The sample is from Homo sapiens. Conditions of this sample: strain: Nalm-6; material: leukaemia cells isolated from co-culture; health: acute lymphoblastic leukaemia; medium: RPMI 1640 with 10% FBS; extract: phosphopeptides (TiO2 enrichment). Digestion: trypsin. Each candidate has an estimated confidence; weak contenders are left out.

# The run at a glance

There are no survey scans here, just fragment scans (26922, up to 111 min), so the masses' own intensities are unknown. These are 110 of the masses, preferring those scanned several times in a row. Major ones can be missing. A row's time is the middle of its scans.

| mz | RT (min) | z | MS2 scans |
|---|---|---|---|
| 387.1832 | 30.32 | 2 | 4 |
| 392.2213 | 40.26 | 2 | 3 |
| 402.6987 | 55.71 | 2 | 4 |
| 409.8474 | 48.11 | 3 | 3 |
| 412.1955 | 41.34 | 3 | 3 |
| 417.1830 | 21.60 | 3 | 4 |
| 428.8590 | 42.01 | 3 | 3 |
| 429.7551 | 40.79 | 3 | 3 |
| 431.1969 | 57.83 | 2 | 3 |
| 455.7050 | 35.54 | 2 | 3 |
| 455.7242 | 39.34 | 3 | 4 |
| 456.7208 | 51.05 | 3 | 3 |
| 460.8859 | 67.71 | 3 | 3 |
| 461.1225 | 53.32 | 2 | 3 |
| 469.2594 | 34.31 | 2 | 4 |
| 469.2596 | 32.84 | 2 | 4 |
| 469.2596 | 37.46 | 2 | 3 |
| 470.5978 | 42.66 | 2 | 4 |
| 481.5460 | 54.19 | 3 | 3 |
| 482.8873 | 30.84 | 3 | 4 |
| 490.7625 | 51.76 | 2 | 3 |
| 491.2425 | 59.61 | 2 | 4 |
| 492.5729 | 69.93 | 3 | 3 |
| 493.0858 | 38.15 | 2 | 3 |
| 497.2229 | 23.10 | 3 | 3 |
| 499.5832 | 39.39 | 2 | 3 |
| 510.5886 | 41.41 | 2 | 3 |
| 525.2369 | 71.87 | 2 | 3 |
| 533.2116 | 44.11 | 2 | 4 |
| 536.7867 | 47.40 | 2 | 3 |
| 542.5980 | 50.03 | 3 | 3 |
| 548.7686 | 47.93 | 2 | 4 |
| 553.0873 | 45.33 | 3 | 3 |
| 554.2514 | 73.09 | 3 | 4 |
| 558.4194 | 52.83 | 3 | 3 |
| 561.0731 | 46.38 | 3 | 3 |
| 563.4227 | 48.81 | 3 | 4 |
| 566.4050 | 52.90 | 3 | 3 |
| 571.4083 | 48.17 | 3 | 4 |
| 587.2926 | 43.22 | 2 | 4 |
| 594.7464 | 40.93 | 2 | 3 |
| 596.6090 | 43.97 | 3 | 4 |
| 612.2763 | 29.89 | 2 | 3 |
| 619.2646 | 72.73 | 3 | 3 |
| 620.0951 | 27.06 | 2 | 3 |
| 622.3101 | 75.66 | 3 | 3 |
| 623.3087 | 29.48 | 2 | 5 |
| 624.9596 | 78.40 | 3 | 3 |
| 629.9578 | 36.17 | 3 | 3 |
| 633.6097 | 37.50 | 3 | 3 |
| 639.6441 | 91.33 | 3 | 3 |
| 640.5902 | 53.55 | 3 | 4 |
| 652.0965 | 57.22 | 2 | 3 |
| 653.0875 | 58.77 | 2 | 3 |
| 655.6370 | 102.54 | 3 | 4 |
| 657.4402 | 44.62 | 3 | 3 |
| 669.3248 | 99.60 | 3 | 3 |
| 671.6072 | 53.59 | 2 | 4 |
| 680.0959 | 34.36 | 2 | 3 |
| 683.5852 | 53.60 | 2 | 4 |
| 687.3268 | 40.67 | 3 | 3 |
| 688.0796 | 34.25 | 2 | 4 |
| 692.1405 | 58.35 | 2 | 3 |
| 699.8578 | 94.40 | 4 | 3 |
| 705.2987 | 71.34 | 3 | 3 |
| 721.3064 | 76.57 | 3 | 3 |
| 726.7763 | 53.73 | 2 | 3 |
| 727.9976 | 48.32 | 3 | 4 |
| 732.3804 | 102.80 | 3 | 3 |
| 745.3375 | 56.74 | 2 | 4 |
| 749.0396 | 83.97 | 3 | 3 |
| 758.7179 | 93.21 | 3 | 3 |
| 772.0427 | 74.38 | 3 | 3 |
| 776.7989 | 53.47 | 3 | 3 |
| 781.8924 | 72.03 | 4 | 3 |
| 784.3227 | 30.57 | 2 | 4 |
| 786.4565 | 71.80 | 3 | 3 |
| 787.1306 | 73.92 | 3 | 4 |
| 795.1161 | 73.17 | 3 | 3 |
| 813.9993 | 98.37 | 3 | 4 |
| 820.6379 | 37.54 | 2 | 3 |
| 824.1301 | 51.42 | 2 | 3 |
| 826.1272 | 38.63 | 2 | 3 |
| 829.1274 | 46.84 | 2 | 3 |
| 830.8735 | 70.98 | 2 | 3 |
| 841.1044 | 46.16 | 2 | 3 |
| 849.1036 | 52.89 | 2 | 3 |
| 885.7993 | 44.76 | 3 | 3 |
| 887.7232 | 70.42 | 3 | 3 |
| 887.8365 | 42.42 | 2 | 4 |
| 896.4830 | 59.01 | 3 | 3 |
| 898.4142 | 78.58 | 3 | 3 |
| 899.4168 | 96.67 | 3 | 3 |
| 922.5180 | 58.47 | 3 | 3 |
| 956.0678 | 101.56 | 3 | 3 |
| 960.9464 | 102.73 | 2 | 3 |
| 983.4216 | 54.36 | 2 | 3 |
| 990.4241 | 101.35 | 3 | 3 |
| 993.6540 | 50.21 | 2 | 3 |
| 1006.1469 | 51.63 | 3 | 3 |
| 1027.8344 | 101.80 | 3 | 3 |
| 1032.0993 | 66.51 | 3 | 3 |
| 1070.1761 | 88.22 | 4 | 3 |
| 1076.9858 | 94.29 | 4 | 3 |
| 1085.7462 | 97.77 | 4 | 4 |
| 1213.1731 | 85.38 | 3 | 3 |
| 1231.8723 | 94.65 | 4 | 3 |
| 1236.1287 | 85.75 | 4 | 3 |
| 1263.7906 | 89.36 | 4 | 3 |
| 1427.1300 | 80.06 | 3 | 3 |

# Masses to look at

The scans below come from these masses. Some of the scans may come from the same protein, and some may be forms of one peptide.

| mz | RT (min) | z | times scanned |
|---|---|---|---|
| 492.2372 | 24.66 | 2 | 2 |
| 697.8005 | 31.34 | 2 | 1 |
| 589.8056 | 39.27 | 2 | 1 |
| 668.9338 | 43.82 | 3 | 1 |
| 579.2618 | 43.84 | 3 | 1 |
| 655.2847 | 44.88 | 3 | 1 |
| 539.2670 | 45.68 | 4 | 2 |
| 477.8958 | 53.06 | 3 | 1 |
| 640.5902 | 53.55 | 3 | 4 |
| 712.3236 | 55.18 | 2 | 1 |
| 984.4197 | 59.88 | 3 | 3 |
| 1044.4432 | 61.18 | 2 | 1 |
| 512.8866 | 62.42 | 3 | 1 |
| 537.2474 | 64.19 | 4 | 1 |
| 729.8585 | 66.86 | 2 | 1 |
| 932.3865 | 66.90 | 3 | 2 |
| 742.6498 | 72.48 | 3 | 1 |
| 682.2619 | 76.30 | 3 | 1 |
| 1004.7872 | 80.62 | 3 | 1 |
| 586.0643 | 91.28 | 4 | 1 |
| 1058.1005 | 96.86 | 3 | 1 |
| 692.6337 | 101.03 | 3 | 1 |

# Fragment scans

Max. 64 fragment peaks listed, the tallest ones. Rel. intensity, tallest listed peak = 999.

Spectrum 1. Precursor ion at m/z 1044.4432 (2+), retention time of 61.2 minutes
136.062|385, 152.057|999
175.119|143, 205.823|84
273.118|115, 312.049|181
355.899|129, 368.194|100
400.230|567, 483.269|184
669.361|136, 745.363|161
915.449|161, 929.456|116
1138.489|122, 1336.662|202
Peaks accounted for: {"175.119": "y1", "400.230": "y3", "1138.489": "y9", "273.118": "b3", "483.269": "y4-H3PO4", "669.361": "y6-H3PO4", "1336.662": "y12-H3PO4", "368.194": "b4-H2O"}
Candidate sequences: {"QGSITS[+79.9663]PQANEQSVT[+79.9663]PQR": "likely, 75%", "QGSIT[+79.9663]SPQANEQSVT[+79.9663]PQR": "long shot, 10%"}
These differ only in where the modification sits.

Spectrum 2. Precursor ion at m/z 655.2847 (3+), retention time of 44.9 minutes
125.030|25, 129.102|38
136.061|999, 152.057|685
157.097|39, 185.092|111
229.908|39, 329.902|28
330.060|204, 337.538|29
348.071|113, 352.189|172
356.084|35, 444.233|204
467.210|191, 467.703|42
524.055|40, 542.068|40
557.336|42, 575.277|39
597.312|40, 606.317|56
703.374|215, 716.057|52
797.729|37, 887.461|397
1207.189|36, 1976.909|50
Peaks accounted for: {"606.317": "y5", "703.374": "y6", "352.189": "y6++", "887.461": "y8", "444.233": "y8++", "356.084": "b3", "129.102": "y1-H2O"}
Candidate sequences: {"TS[+79.9663]SKESS[+79.9663]PIPSPTSDRK": "long shot, 25%", "T[+79.9663]SSKESS[+79.9663]PIPSPTSDRK": "long shot, 20%", "TSS[+79.9663]KESS[+79.9663]PIPSPTSDRK": "long shot, 15%", "TS[+79.9663]SKES[+79.9663]SPIPSPTSDRK": "long shot, 10%"}
These differ only in where the modification sits.

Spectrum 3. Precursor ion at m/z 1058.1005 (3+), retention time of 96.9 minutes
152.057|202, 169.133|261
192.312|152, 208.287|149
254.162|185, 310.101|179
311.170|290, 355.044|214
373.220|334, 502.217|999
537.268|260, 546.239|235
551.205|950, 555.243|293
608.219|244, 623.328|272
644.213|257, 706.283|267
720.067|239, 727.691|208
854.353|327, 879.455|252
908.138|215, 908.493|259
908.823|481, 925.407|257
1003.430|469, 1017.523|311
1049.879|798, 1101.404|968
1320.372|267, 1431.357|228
Peaks accounted for: {"373.220": "y3", "1101.404": "y9", "551.205": "y9++", "608.219": "y10++", "706.283": "y12++", "644.213": "b6", "854.353": "b8", "925.407": "b9", "1003.430": "y9-H3PO4", "502.217": "y9-H3PO4++", "546.239": "b6-H3PO4", "555.243": "b11-H3PO4++", "311.170": "internal PVN"}
Candidate sequences: {"HGGS[+79.9663]PQPLATT[+79.9663]PLSQEPVNPPS[+79.9663]EAS[+79.9663]PTR": "likely, 65%", "HGGS[+79.9663]PQPLAT[+79.9663]TPLSQEPVNPPS[+79.9663]EAS[+79.9663]PTR": "long shot, 15%", "HGGS[+79.9663]PQPLATTPLS[+79.9663]QEPVNPPS[+79.9663]EAS[+79.9663]PTR": "long shot, 5%"}
These differ only in where the modification sits.

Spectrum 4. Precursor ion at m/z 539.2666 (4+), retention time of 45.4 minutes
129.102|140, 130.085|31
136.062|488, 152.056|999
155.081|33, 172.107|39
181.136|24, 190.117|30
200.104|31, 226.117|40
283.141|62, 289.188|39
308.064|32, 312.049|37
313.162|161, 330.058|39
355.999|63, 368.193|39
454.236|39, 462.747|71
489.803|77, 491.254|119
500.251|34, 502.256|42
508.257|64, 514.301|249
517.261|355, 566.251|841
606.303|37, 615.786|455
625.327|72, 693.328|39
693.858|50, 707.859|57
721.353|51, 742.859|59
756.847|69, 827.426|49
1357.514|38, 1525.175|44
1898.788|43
Peaks accounted for: {"289.188": "y3", "514.301": "y5", "827.426": "y8", "462.747": "y9++", "566.251": "b10++", "615.786": "b11++", "756.847": "b14++", "129.102": "y1-H2O", "130.085": "y1-NH3", "625.327": "y6-NH3", "454.236": "y9-NH3++", "313.162": "b3-H3PO4", "517.261": "b10-H3PO4++", "707.859": "b14-H3PO4++", "155.081": "internal PG", "172.107": "internal QA-CO", "200.104": "internal QA", "226.117": "internal QP", "283.141": "internal PGQ", "368.193": "internal PQAA"}
Candidate sequences: {"RSS[+79.9663]PSARPPDVPGQQPQAAK": "likely, 65%", "RS[+79.9663]SPSARPPDVPGQQPQAAK": "long shot, 20%", "RSSPS[+79.9663]ARPPDVPGQQPQAAK": "long shot, 5%"}
These differ only in where the modification sits.

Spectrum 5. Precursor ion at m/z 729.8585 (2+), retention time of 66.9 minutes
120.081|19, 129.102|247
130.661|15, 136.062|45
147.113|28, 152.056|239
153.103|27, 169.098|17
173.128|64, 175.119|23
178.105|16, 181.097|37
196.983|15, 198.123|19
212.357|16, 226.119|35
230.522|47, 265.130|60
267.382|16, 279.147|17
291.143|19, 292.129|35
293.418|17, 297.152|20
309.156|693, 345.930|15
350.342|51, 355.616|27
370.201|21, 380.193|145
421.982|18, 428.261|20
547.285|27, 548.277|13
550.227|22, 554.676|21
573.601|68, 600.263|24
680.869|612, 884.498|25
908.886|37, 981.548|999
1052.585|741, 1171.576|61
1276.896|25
Peaks accounted for: {"175.119": "y1", "428.261": "y4", "884.498": "y9", "981.548": "y10", "1052.585": "y11", "181.097": "b2-H3PO4", "309.156": "b3-H3PO4", "380.193": "b4-H3PO4", "548.277": "b6-H3PO4", "680.869": "parent-H3PO4++", "169.098": "internal AP", "198.123": "internal PQ-CO", "226.119": "internal PQ"}
Candidate sequences: {"T[+79.9663]PQAPASANLVGPR": "near certain, 99%"}

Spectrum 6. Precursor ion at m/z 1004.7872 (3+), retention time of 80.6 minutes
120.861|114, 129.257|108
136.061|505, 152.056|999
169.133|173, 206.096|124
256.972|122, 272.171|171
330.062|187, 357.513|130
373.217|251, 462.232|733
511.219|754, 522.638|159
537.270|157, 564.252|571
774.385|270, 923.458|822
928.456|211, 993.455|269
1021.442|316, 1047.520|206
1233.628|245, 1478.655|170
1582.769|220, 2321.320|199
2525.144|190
Peaks accounted for: {"373.217": "y3", "1021.442": "y9", "511.219": "y9++", "564.252": "b6", "774.385": "b8", "1047.520": "b11", "923.458": "y9-H3PO4", "462.232": "y9-H3PO4++", "1233.628": "y12-H3PO4", "928.456": "b10-H2O"}
Candidate sequences: {"HGGSPQPLATTPLS[+79.9663]QEPVNPPSEAS[+79.9663]PTR": "toss-up, 45%", "HGGSPQPLATT[+79.9663]PLSQEPVNPPSEAS[+79.9663]PTR": "long shot, 5%", "HGGSPQPLATTPLS[+79.9663]QEPVNPPS[+79.9663]EASPTR": "long shot, 5%"}
These differ only in where the modification sits.

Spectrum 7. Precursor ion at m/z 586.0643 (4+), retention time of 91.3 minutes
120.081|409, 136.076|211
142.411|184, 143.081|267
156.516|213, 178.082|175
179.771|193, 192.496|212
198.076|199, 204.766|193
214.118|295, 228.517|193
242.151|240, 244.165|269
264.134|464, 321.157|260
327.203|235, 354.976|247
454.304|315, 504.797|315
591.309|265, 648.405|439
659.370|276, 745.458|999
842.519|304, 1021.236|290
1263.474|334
Peaks accounted for: {"454.304": "y4", "648.405": "y6", "745.458": "y7", "842.519": "y8", "143.081": "b2", "214.118": "b3", "327.203": "b4", "504.797": "y10-H3PO4++"}
Candidate sequences: {"AAALQALQAQAPTS[+79.9663]PPPPPPPLK": "very likely, 85%"}

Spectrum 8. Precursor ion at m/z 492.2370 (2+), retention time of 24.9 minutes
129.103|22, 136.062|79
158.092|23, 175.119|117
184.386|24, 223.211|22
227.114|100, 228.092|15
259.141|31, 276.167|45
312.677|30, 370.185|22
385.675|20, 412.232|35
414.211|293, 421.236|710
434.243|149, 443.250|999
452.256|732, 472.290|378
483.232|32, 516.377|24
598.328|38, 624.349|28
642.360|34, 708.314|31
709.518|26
Peaks accounted for: {"175.119": "y1", "276.167": "y2", "472.290": "y4", "708.314": "b6", "158.092": "y1-NH3", "259.141": "y2-NH3", "642.360": "y6-H3PO4", "227.114": "b2-NH3", "414.211": "b4-H3PO4", "443.250": "parent-H3PO4++", "483.232": "parent-H2O++"}
Candidate sequences: {"SRTS[+79.9663]PVTR": "very likely, 90%"}

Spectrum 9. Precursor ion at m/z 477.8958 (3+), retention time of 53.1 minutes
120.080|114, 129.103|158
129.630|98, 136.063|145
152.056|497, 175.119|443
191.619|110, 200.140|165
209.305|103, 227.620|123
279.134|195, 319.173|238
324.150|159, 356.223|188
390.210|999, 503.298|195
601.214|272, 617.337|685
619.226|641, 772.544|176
Peaks accounted for: {"175.119": "y1", "319.173": "y3", "390.210": "y4", "503.298": "y5", "617.337": "y6", "619.226": "b6", "601.214": "b6-H2O"}
Candidate sequences: {"S[+79.9663]AHATAPVNIAGSR": "likely, 75%", "SAHAT[+79.9663]APVNIAGSR": "long shot, 15%"}
These differ only in where the modification sits.

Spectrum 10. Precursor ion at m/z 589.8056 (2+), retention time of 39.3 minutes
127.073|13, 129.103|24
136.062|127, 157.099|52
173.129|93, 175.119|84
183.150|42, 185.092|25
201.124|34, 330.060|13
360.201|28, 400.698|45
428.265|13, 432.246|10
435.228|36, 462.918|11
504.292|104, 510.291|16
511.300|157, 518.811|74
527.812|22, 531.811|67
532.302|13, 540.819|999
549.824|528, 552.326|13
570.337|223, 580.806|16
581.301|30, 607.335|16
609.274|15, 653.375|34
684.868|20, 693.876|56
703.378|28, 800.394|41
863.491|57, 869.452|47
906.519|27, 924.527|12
Peaks accounted for: {"175.119": "y1", "360.201": "y3", "570.337": "y5", "201.124": "b2", "428.265": "b4", "609.274": "b5", "653.375": "y6-H3PO4", "511.300": "b5-H3PO4", "906.519": "b9-H3PO4", "173.129": "a2", "540.819": "parent-H3PO4++", "580.806": "parent-H2O++"}
Candidate sequences: {"TVART[+79.9663]PLGQR": "near certain, 99%"}

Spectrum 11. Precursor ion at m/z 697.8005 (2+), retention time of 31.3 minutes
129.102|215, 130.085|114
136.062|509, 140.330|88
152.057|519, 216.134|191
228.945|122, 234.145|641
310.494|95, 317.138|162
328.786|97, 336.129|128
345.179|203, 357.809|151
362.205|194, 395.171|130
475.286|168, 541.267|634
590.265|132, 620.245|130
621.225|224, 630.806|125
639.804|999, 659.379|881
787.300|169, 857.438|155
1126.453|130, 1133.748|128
Peaks accounted for: {"234.145": "y2", "362.205": "y3", "475.286": "y4", "659.379": "y6", "590.265": "y10++", "129.102": "y1-H2O", "130.085": "y1-NH3", "216.134": "y2-H2O", "345.179": "y3-NH3", "857.438": "y8-H3PO4", "541.267": "y10-H3PO4++", "336.129": "b3-NH3"}
Candidate sequences: {"QSHSES[+79.9663]PSLQSK": "very likely, 90%", "QSHS[+79.9663]ESPSLQSK": "long shot, 10%"}
These differ only in where the modification sits.

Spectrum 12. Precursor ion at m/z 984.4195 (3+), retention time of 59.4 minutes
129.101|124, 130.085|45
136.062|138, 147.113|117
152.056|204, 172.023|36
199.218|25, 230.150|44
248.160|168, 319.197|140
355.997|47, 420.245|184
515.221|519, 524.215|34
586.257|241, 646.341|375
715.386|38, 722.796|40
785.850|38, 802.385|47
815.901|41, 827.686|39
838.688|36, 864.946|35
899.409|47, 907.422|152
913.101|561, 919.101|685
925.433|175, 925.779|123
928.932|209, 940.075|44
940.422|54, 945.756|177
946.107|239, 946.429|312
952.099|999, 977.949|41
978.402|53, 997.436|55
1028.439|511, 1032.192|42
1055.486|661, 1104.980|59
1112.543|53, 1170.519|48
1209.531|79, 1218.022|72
Peaks accounted for: {"147.113": "y1", "248.160": "y2", "319.197": "y3", "420.245": "y4", "646.341": "y6", "785.850": "y14++", "977.949": "y18++", "515.221": "b5", "586.257": "b6", "129.101": "y1-H2O", "130.085": "y1-NH3", "230.150": "y2-H2O", "815.901": "y16-H3PO4++", "1028.439": "b10-H3PO4", "928.932": "b18-H3PO4++"}
Candidate sequences: {"RGEGDAPFS[+79.9663]EPGTTSTQRPSS[+79.9663]PETATK": "very likely, 85%", "RGEGDAPFS[+79.9663]EPGTTSTQRPS[+79.9663]SPETATK": "long shot, 10%"}
These differ only in where the modification sits.

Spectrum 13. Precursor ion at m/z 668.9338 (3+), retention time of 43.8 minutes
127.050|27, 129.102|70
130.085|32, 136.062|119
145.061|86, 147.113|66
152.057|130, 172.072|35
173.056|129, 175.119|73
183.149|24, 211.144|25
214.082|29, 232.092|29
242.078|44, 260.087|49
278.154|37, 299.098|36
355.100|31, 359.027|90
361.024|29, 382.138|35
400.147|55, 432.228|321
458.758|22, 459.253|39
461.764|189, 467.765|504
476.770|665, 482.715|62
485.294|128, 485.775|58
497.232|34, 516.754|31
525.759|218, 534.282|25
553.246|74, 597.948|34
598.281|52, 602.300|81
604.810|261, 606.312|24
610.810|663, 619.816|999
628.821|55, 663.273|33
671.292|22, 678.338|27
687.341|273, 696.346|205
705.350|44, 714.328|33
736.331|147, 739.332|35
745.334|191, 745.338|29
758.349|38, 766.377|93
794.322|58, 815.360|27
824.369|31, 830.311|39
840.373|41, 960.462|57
Peaks accounted for: {"147.113": "y1", "278.154": "y2", "432.228": "y4", "830.311": "y8", "794.322": "y14++", "173.056": "b2", "260.087": "b3", "758.349": "b8", "129.102": "y1-H2O", "130.085": "y1-NH3", "745.334": "y14-H3PO4++", "824.369": "y16-H3PO4++", "242.078": "b3-H2O", "299.098": "b4-H2O", "400.147": "b5-H2O", "482.715": "b10-H3PO4++", "145.061": "a2", "232.092": "a3"}
Candidate sequences: {"DGSGTPSRHS[+79.9663]LSGSS[+79.9663]PGMK": "toss-up, 50%", "DGSGTPSRHS[+79.9663]LS[+79.9663]GSSPGMK": "long shot, 15%", "DGSGTPSRHS[+79.9663]LSGS[+79.9663]SPGMK": "long shot, 15%", "DGSGTPS[+79.9663]RHSLSGSS[+79.9663]PGMK": "long shot, 5%"}
These differ only in where the modification sits.

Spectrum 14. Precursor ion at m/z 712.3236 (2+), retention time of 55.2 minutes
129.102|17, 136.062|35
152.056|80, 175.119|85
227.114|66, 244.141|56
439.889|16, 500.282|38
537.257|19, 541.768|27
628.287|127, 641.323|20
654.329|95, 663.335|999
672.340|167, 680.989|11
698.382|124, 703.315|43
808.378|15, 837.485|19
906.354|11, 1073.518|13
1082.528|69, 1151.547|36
Peaks accounted for: {"175.119": "y1", "500.282": "y4", "698.382": "y6", "244.141": "b2", "1082.528": "y10-H3PO4", "541.768": "y10-H3PO4++", "227.114": "b2-NH3", "628.287": "b6-H3PO4", "906.354": "b8-H2O", "1151.547": "b11-H3PO4", "663.335": "parent-H3PO4++", "703.315": "parent-H2O++"}
Candidate sequences: {"SRPSMS[+79.9663]PTPLDR": "likely, 80%", "SRPS[+79.9663]MSPTPLDR": "long shot, 5%"}
These differ only in where the modification sits.

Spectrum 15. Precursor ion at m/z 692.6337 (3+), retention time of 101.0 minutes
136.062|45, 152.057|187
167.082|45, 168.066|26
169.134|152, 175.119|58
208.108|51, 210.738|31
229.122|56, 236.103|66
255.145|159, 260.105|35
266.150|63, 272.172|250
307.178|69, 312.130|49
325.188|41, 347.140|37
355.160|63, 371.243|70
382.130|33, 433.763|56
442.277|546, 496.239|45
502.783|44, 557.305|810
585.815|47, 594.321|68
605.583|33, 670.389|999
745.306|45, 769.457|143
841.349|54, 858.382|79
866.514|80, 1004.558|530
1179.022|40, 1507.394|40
Peaks accounted for: {"175.119": "y1", "272.172": "y2", "371.243": "y3", "442.277": "y4", "557.305": "y5", "670.389": "y6", "769.457": "y7", "866.514": "y8", "433.763": "y8++", "260.105": "b3", "347.140": "b4", "255.145": "y2-NH3", "745.306": "b8-H3PO4", "858.382": "b9-H3PO4"}
Candidate sequences: {"AGMSSNQS[+79.9663]ISS[+79.9663]PVLDAVPR": "long shot, 25%", "AGMSS[+79.9663]NQSISS[+79.9663]PVLDAVPR": "long shot, 25%", "AGMSSNQSIS[+79.9663]S[+79.9663]PVLDAVPR": "long shot, 25%", "AGMSS[+79.9663]NQSIS[+79.9663]SPVLDAVPR": "long shot, 10%"}
These differ only in where the modification sits.

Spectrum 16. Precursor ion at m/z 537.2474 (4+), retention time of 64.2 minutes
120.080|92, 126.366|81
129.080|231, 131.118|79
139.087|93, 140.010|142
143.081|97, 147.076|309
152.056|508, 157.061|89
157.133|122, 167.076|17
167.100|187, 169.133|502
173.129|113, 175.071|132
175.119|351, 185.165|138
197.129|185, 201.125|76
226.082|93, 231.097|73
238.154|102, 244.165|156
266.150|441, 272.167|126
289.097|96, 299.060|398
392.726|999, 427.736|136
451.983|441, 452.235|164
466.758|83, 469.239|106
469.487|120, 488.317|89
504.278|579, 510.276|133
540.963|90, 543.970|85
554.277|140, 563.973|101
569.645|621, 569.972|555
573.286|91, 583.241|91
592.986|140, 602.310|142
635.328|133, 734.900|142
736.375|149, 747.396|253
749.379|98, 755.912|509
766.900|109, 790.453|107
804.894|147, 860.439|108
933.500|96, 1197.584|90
Peaks accounted for: {"175.119": "y1", "392.726": "y6++", "554.277": "y8++", "804.894": "y13++", "602.310": "y15+++", "451.983": "y15++++", "175.071": "b2", "755.912": "y13-H3PO4++", "157.061": "b2-H2O", "147.076": "a2", "452.235": "y15++++ isotope"}
Candidate sequences: {"SSS[+79.9663]PVTELASRS[+79.9663]PIRQDR": "likely, 70%", "SSS[+79.9663]PVTELAS[+79.9663]RSPIRQDR": "long shot, 10%"}
These differ only in where the modification sits.

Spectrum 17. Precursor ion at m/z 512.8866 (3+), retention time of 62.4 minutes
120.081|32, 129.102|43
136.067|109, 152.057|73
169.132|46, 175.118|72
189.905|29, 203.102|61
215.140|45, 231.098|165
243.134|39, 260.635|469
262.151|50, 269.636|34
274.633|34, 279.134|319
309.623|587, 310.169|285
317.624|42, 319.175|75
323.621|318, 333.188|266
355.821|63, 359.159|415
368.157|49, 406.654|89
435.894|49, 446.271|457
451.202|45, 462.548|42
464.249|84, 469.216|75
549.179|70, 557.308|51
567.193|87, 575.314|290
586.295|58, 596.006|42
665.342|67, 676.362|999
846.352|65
Peaks accounted for: {"175.118": "y1", "262.151": "y2", "333.188": "y3", "446.271": "y4", "575.314": "y5", "676.362": "y6", "557.308": "y5-H2O", "567.193": "b5-H3PO4"}
Candidate sequences: {"SRSS[+79.9663]S[+79.9663]PVTELASR": "long shot, 30%", "S[+79.9663]RSSS[+79.9663]PVTELASR": "long shot, 30%", "SRS[+79.9663]SS[+79.9663]PVTELASR": "long shot, 20%", "S[+79.9663]RSS[+79.9663]SPVTELASR": "long shot, 5%"}
These differ only in where the modification sits.

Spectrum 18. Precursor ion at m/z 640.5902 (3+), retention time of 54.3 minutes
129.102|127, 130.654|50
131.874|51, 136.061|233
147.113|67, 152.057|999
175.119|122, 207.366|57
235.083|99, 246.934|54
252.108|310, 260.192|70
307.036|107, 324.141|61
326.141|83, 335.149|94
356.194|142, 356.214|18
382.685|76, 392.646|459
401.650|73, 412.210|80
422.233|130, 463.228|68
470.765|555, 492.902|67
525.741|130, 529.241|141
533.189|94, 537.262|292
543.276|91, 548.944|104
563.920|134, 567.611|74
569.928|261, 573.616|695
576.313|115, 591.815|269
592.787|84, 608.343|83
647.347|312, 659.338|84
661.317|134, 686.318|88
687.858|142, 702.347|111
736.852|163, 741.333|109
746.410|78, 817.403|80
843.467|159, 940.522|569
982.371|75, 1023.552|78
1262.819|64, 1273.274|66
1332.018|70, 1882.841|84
Peaks accounted for: {"175.119": "y1", "463.228": "y4", "576.313": "y5", "647.347": "y6", "746.410": "y7", "843.467": "y8", "422.233": "y8++", "940.522": "y9", "470.765": "y9++", "252.108": "b2", "1023.552": "y10-H3PO4", "702.347": "y13-H3PO4++", "235.083": "b2-NH3"}
Candidate sequences: {"NHS[+79.9663]GS[+79.9663]RT[+79.9663]PPVALNSSR": "near certain, 98%"}

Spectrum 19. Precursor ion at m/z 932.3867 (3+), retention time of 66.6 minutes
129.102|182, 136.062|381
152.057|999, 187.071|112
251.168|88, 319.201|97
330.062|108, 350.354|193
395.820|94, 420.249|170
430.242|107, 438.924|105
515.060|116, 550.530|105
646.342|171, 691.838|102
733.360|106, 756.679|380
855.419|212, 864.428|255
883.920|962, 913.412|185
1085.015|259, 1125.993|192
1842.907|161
Peaks accounted for: {"319.201": "y3", "420.249": "y4", "646.342": "y6", "913.412": "y17++", "187.071": "b2", "129.102": "y1-H2O", "864.428": "y17-H3PO4++"}
Candidate sequences: {"GEGDAPFS[+79.9663]EPGTTSTQRPSS[+79.9663]PETATK": "long shot, 35%", "GEGDAPFS[+79.9663]EPGTTSTQRPS[+79.9663]SPETATK": "long shot, 5%", "GEGDAPFS[+79.9663]EPGTTS[+79.9663]TQRPSSPETATK": "long shot, 5%"}
These differ only in where the modification sits.

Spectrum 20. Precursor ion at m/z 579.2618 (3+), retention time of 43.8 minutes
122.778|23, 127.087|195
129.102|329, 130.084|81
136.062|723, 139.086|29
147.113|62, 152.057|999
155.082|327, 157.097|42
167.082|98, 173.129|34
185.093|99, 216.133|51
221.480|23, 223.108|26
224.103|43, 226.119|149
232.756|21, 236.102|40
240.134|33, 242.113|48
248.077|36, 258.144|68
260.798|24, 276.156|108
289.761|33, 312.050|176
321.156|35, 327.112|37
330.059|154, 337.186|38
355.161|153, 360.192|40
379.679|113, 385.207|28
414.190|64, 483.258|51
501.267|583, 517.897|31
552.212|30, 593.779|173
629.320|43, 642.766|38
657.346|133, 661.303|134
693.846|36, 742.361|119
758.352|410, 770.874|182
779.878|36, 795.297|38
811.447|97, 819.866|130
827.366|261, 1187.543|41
Peaks accounted for: {"147.113": "y1", "276.156": "y2", "501.267": "y4", "661.303": "y5", "758.352": "y6", "379.679": "y6++", "642.766": "y11++", "819.866": "y15++", "155.082": "b2", "129.102": "y1-H2O", "130.084": "y1-NH3", "258.144": "y2-H2O", "483.258": "y4-H2O", "827.366": "y7-H3PO4", "414.190": "y7-H3PO4++", "593.779": "y11-H3PO4++", "693.846": "y13-H3PO4++", "742.361": "y14-H3PO4++", "770.874": "y15-H3PO4++", "321.156": "b4-H2O", "127.087": "a2", "157.097": "internal PS-CO", "167.082": "internal PS-H2O", "185.093": "internal PS", "216.133": "internal SK", "224.103": "internal GPS-H2O", "226.119": "internal PQ", "242.113": "internal GPS", "355.161": "internal PQE", "385.207": "internal PSLS"}
Candidate sequences: {"PGPSLSGSKS[+79.9663]PC[+57.0215]PQEK": "very likely, 95%"}

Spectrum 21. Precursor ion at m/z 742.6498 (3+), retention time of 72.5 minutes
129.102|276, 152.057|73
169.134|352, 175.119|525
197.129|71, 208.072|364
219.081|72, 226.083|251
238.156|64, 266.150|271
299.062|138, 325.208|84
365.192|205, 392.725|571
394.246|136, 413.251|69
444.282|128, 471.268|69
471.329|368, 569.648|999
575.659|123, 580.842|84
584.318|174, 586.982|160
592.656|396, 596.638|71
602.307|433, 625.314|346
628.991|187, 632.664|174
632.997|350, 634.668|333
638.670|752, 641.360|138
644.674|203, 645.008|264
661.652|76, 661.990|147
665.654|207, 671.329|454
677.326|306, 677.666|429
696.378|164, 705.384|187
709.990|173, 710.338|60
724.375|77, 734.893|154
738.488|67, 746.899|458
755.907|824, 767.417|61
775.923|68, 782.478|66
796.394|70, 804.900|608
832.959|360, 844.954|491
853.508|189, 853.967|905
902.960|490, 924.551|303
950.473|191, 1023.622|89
Peaks accounted for: {"175.119": "y1", "392.725": "y6++", "804.900": "y13++", "902.960": "y15++", "602.307": "y15+++", "767.417": "y6-NH3", "584.318": "y10-H3PO4++", "705.384": "y12-H3PO4++", "755.907": "y13-H3PO4++", "796.394": "y13-NH3++", "853.967": "y15-H3PO4++", "709.990": "parent-H3PO4+++"}
Candidate sequences: {"S[+79.9663]SS[+79.9663]PVTELASRS[+79.9663]PIRQDR": "toss-up, 60%", "SS[+79.9663]S[+79.9663]PVTELASRS[+79.9663]PIRQDR": "long shot, 15%", "S[+79.9663]S[+79.9663]SPVTELASRS[+79.9663]PIRQDR": "long shot, 5%", "S[+79.9663]SS[+79.9663]PVTELAS[+79.9663]RSPIRQDR": "long shot, 5%"}
These differ only in where the modification sits.

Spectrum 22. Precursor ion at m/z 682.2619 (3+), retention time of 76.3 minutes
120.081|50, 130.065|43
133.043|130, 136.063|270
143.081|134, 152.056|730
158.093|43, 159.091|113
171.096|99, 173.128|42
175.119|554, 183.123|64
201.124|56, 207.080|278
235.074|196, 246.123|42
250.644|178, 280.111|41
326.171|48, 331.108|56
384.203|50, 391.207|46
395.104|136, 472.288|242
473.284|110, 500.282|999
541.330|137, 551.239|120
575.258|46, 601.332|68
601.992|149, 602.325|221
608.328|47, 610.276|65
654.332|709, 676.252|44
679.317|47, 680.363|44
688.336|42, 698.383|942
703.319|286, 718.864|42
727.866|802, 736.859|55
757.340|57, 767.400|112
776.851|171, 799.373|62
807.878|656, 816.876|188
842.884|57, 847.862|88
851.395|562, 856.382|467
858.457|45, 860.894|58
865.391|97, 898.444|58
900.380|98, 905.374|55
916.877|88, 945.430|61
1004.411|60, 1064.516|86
Peaks accounted for: {"175.119": "y1", "500.282": "y4", "250.644": "y4++", "601.332": "y5", "698.383": "y6", "865.391": "y7", "235.074": "b2", "395.104": "b3", "158.093": "y1-NH3", "680.363": "y6-H2O", "767.400": "y7-H3PO4", "384.203": "y7-H3PO4++", "898.444": "y8-H3PO4", "703.319": "y12-H3PO4++", "776.851": "y13-H3PO4++", "900.380": "y15-H3PO4++", "331.108": "b3-CH4SO", "207.080": "a2", "676.252": "parent-H2O+++", "326.171": "internal PLD", "391.207": "internal FSR", "551.239": "internal C[+57.0215]FSR", "120.081": "F immonium", "133.043": "C(cam) immonium"}
Candidate sequences: {"M[+15.9949]SC[+57.0215]FSRPS[+79.9663]MS[+79.9663]PTPLDR": "toss-up, 60%", "M[+15.9949]SC[+57.0215]FS[+79.9663]RPSMS[+79.9663]PTPLDR": "long shot, 35%"}
These differ only in where the modification sits.

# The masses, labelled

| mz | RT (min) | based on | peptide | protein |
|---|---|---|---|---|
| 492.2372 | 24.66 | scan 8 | SRTS[+79.9663]PVTR | SRRM2 |
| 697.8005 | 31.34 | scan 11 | QSHSES[+79.9663]PSLQSK (site uncertain) | SRRM2 |
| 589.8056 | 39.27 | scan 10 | TVART[+79.9663]PLGQR | SRRM2 |
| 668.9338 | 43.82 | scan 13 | DGSGTPSRHS[+79.9663]LSGSS[+79.9663]PGMK (site uncertain) | SRRM2 |
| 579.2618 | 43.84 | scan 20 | PGPSLSGSKS[+79.9663]PC[+57.0215]PQEK | SRRM2 |
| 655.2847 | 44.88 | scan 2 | TS[+79.9663]SKESS[+79.9663]PIPSPTSDRK (only a guess) | SPTBN1, if the peptide is right |
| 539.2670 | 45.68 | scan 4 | RSS[+79.9663]PSARPPDVPGQQPQAAK (site uncertain) | ZFP91 |
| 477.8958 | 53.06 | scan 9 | S[+79.9663]AHATAPVNIAGSR (site uncertain) | SRRM2 |
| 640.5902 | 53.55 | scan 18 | NHS[+79.9663]GS[+79.9663]RT[+79.9663]PPVALNSSR | SRRM2 |
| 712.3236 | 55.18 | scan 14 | SRPSMS[+79.9663]PTPLDR (site uncertain) | SRRM2 |
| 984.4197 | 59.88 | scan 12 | RGEGDAPFS[+79.9663]EPGTTSTQRPSS[+79.9663]PETATK (site uncertain) | SRRM2 |
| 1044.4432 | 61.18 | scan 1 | QGSITS[+79.9663]PQANEQSVT[+79.9663]PQR (site uncertain) | SRRM2 |
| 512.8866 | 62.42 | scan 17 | SRSS[+79.9663]S[+79.9663]PVTELASR (site uncertain) | SRRM2 |
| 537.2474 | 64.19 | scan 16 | SSS[+79.9663]PVTELASRS[+79.9663]PIRQDR (uncertain) | SRRM2, if the peptide is right |
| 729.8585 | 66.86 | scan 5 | T[+79.9663]PQAPASANLVGPR | SRRM2 |
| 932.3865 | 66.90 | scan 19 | GEGDAPFS[+79.9663]EPGTTSTQRPSS[+79.9663]PETATK (only a guess) | SRRM2, if the peptide is right |
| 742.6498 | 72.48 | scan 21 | S[+79.9663]SS[+79.9663]PVTELASRS[+79.9663]PIRQDR (site uncertain) | SRRM2 |
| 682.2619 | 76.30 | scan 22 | M[+15.9949]SC[+57.0215]FSRPS[+79.9663]MS[+79.9663]PTPLDR (site uncertain) | SRRM2 |
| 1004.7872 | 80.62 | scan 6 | HGGSPQPLATTPLS[+79.9663]QEPVNPPSEAS[+79.9663]PTR (only a guess) | SRRM2, if the peptide is right |
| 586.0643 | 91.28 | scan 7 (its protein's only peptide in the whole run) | AAALQALQAQAPTS[+79.9663]PPPPPPPLK | ZNF579 (rests on one peptide) |
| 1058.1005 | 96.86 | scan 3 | HGGS[+79.9663]PQPLATT[+79.9663]PLSQEPVNPPS[+79.9663]EAS[+79.9663]PTR (site uncertain) | SRRM2 |
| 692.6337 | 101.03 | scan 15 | AGMSSNQS[+79.9663]ISS[+79.9663]PVLDAVPR (site uncertain) | SRRM2 |

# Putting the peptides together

- Scans 1, 3, 5, 8, 9, 10, 11, 12, 13, 14, 15, 17, 18, 20, 21 and 22: 16 peptides of Serine/arginine repetitive matrix protein 2 (SRRM2, Q9UQ35). These scans cover residues 303-329, 374-401, 852-869, 1005-1020, 1078-1089, 1099-1118, 1394-1412, 1449-1467, 1527-1536, 1984-1991, 2098-2129 and 2329-2356 of its 2752 residues. Scans 6, 16 and 19 may belong here too.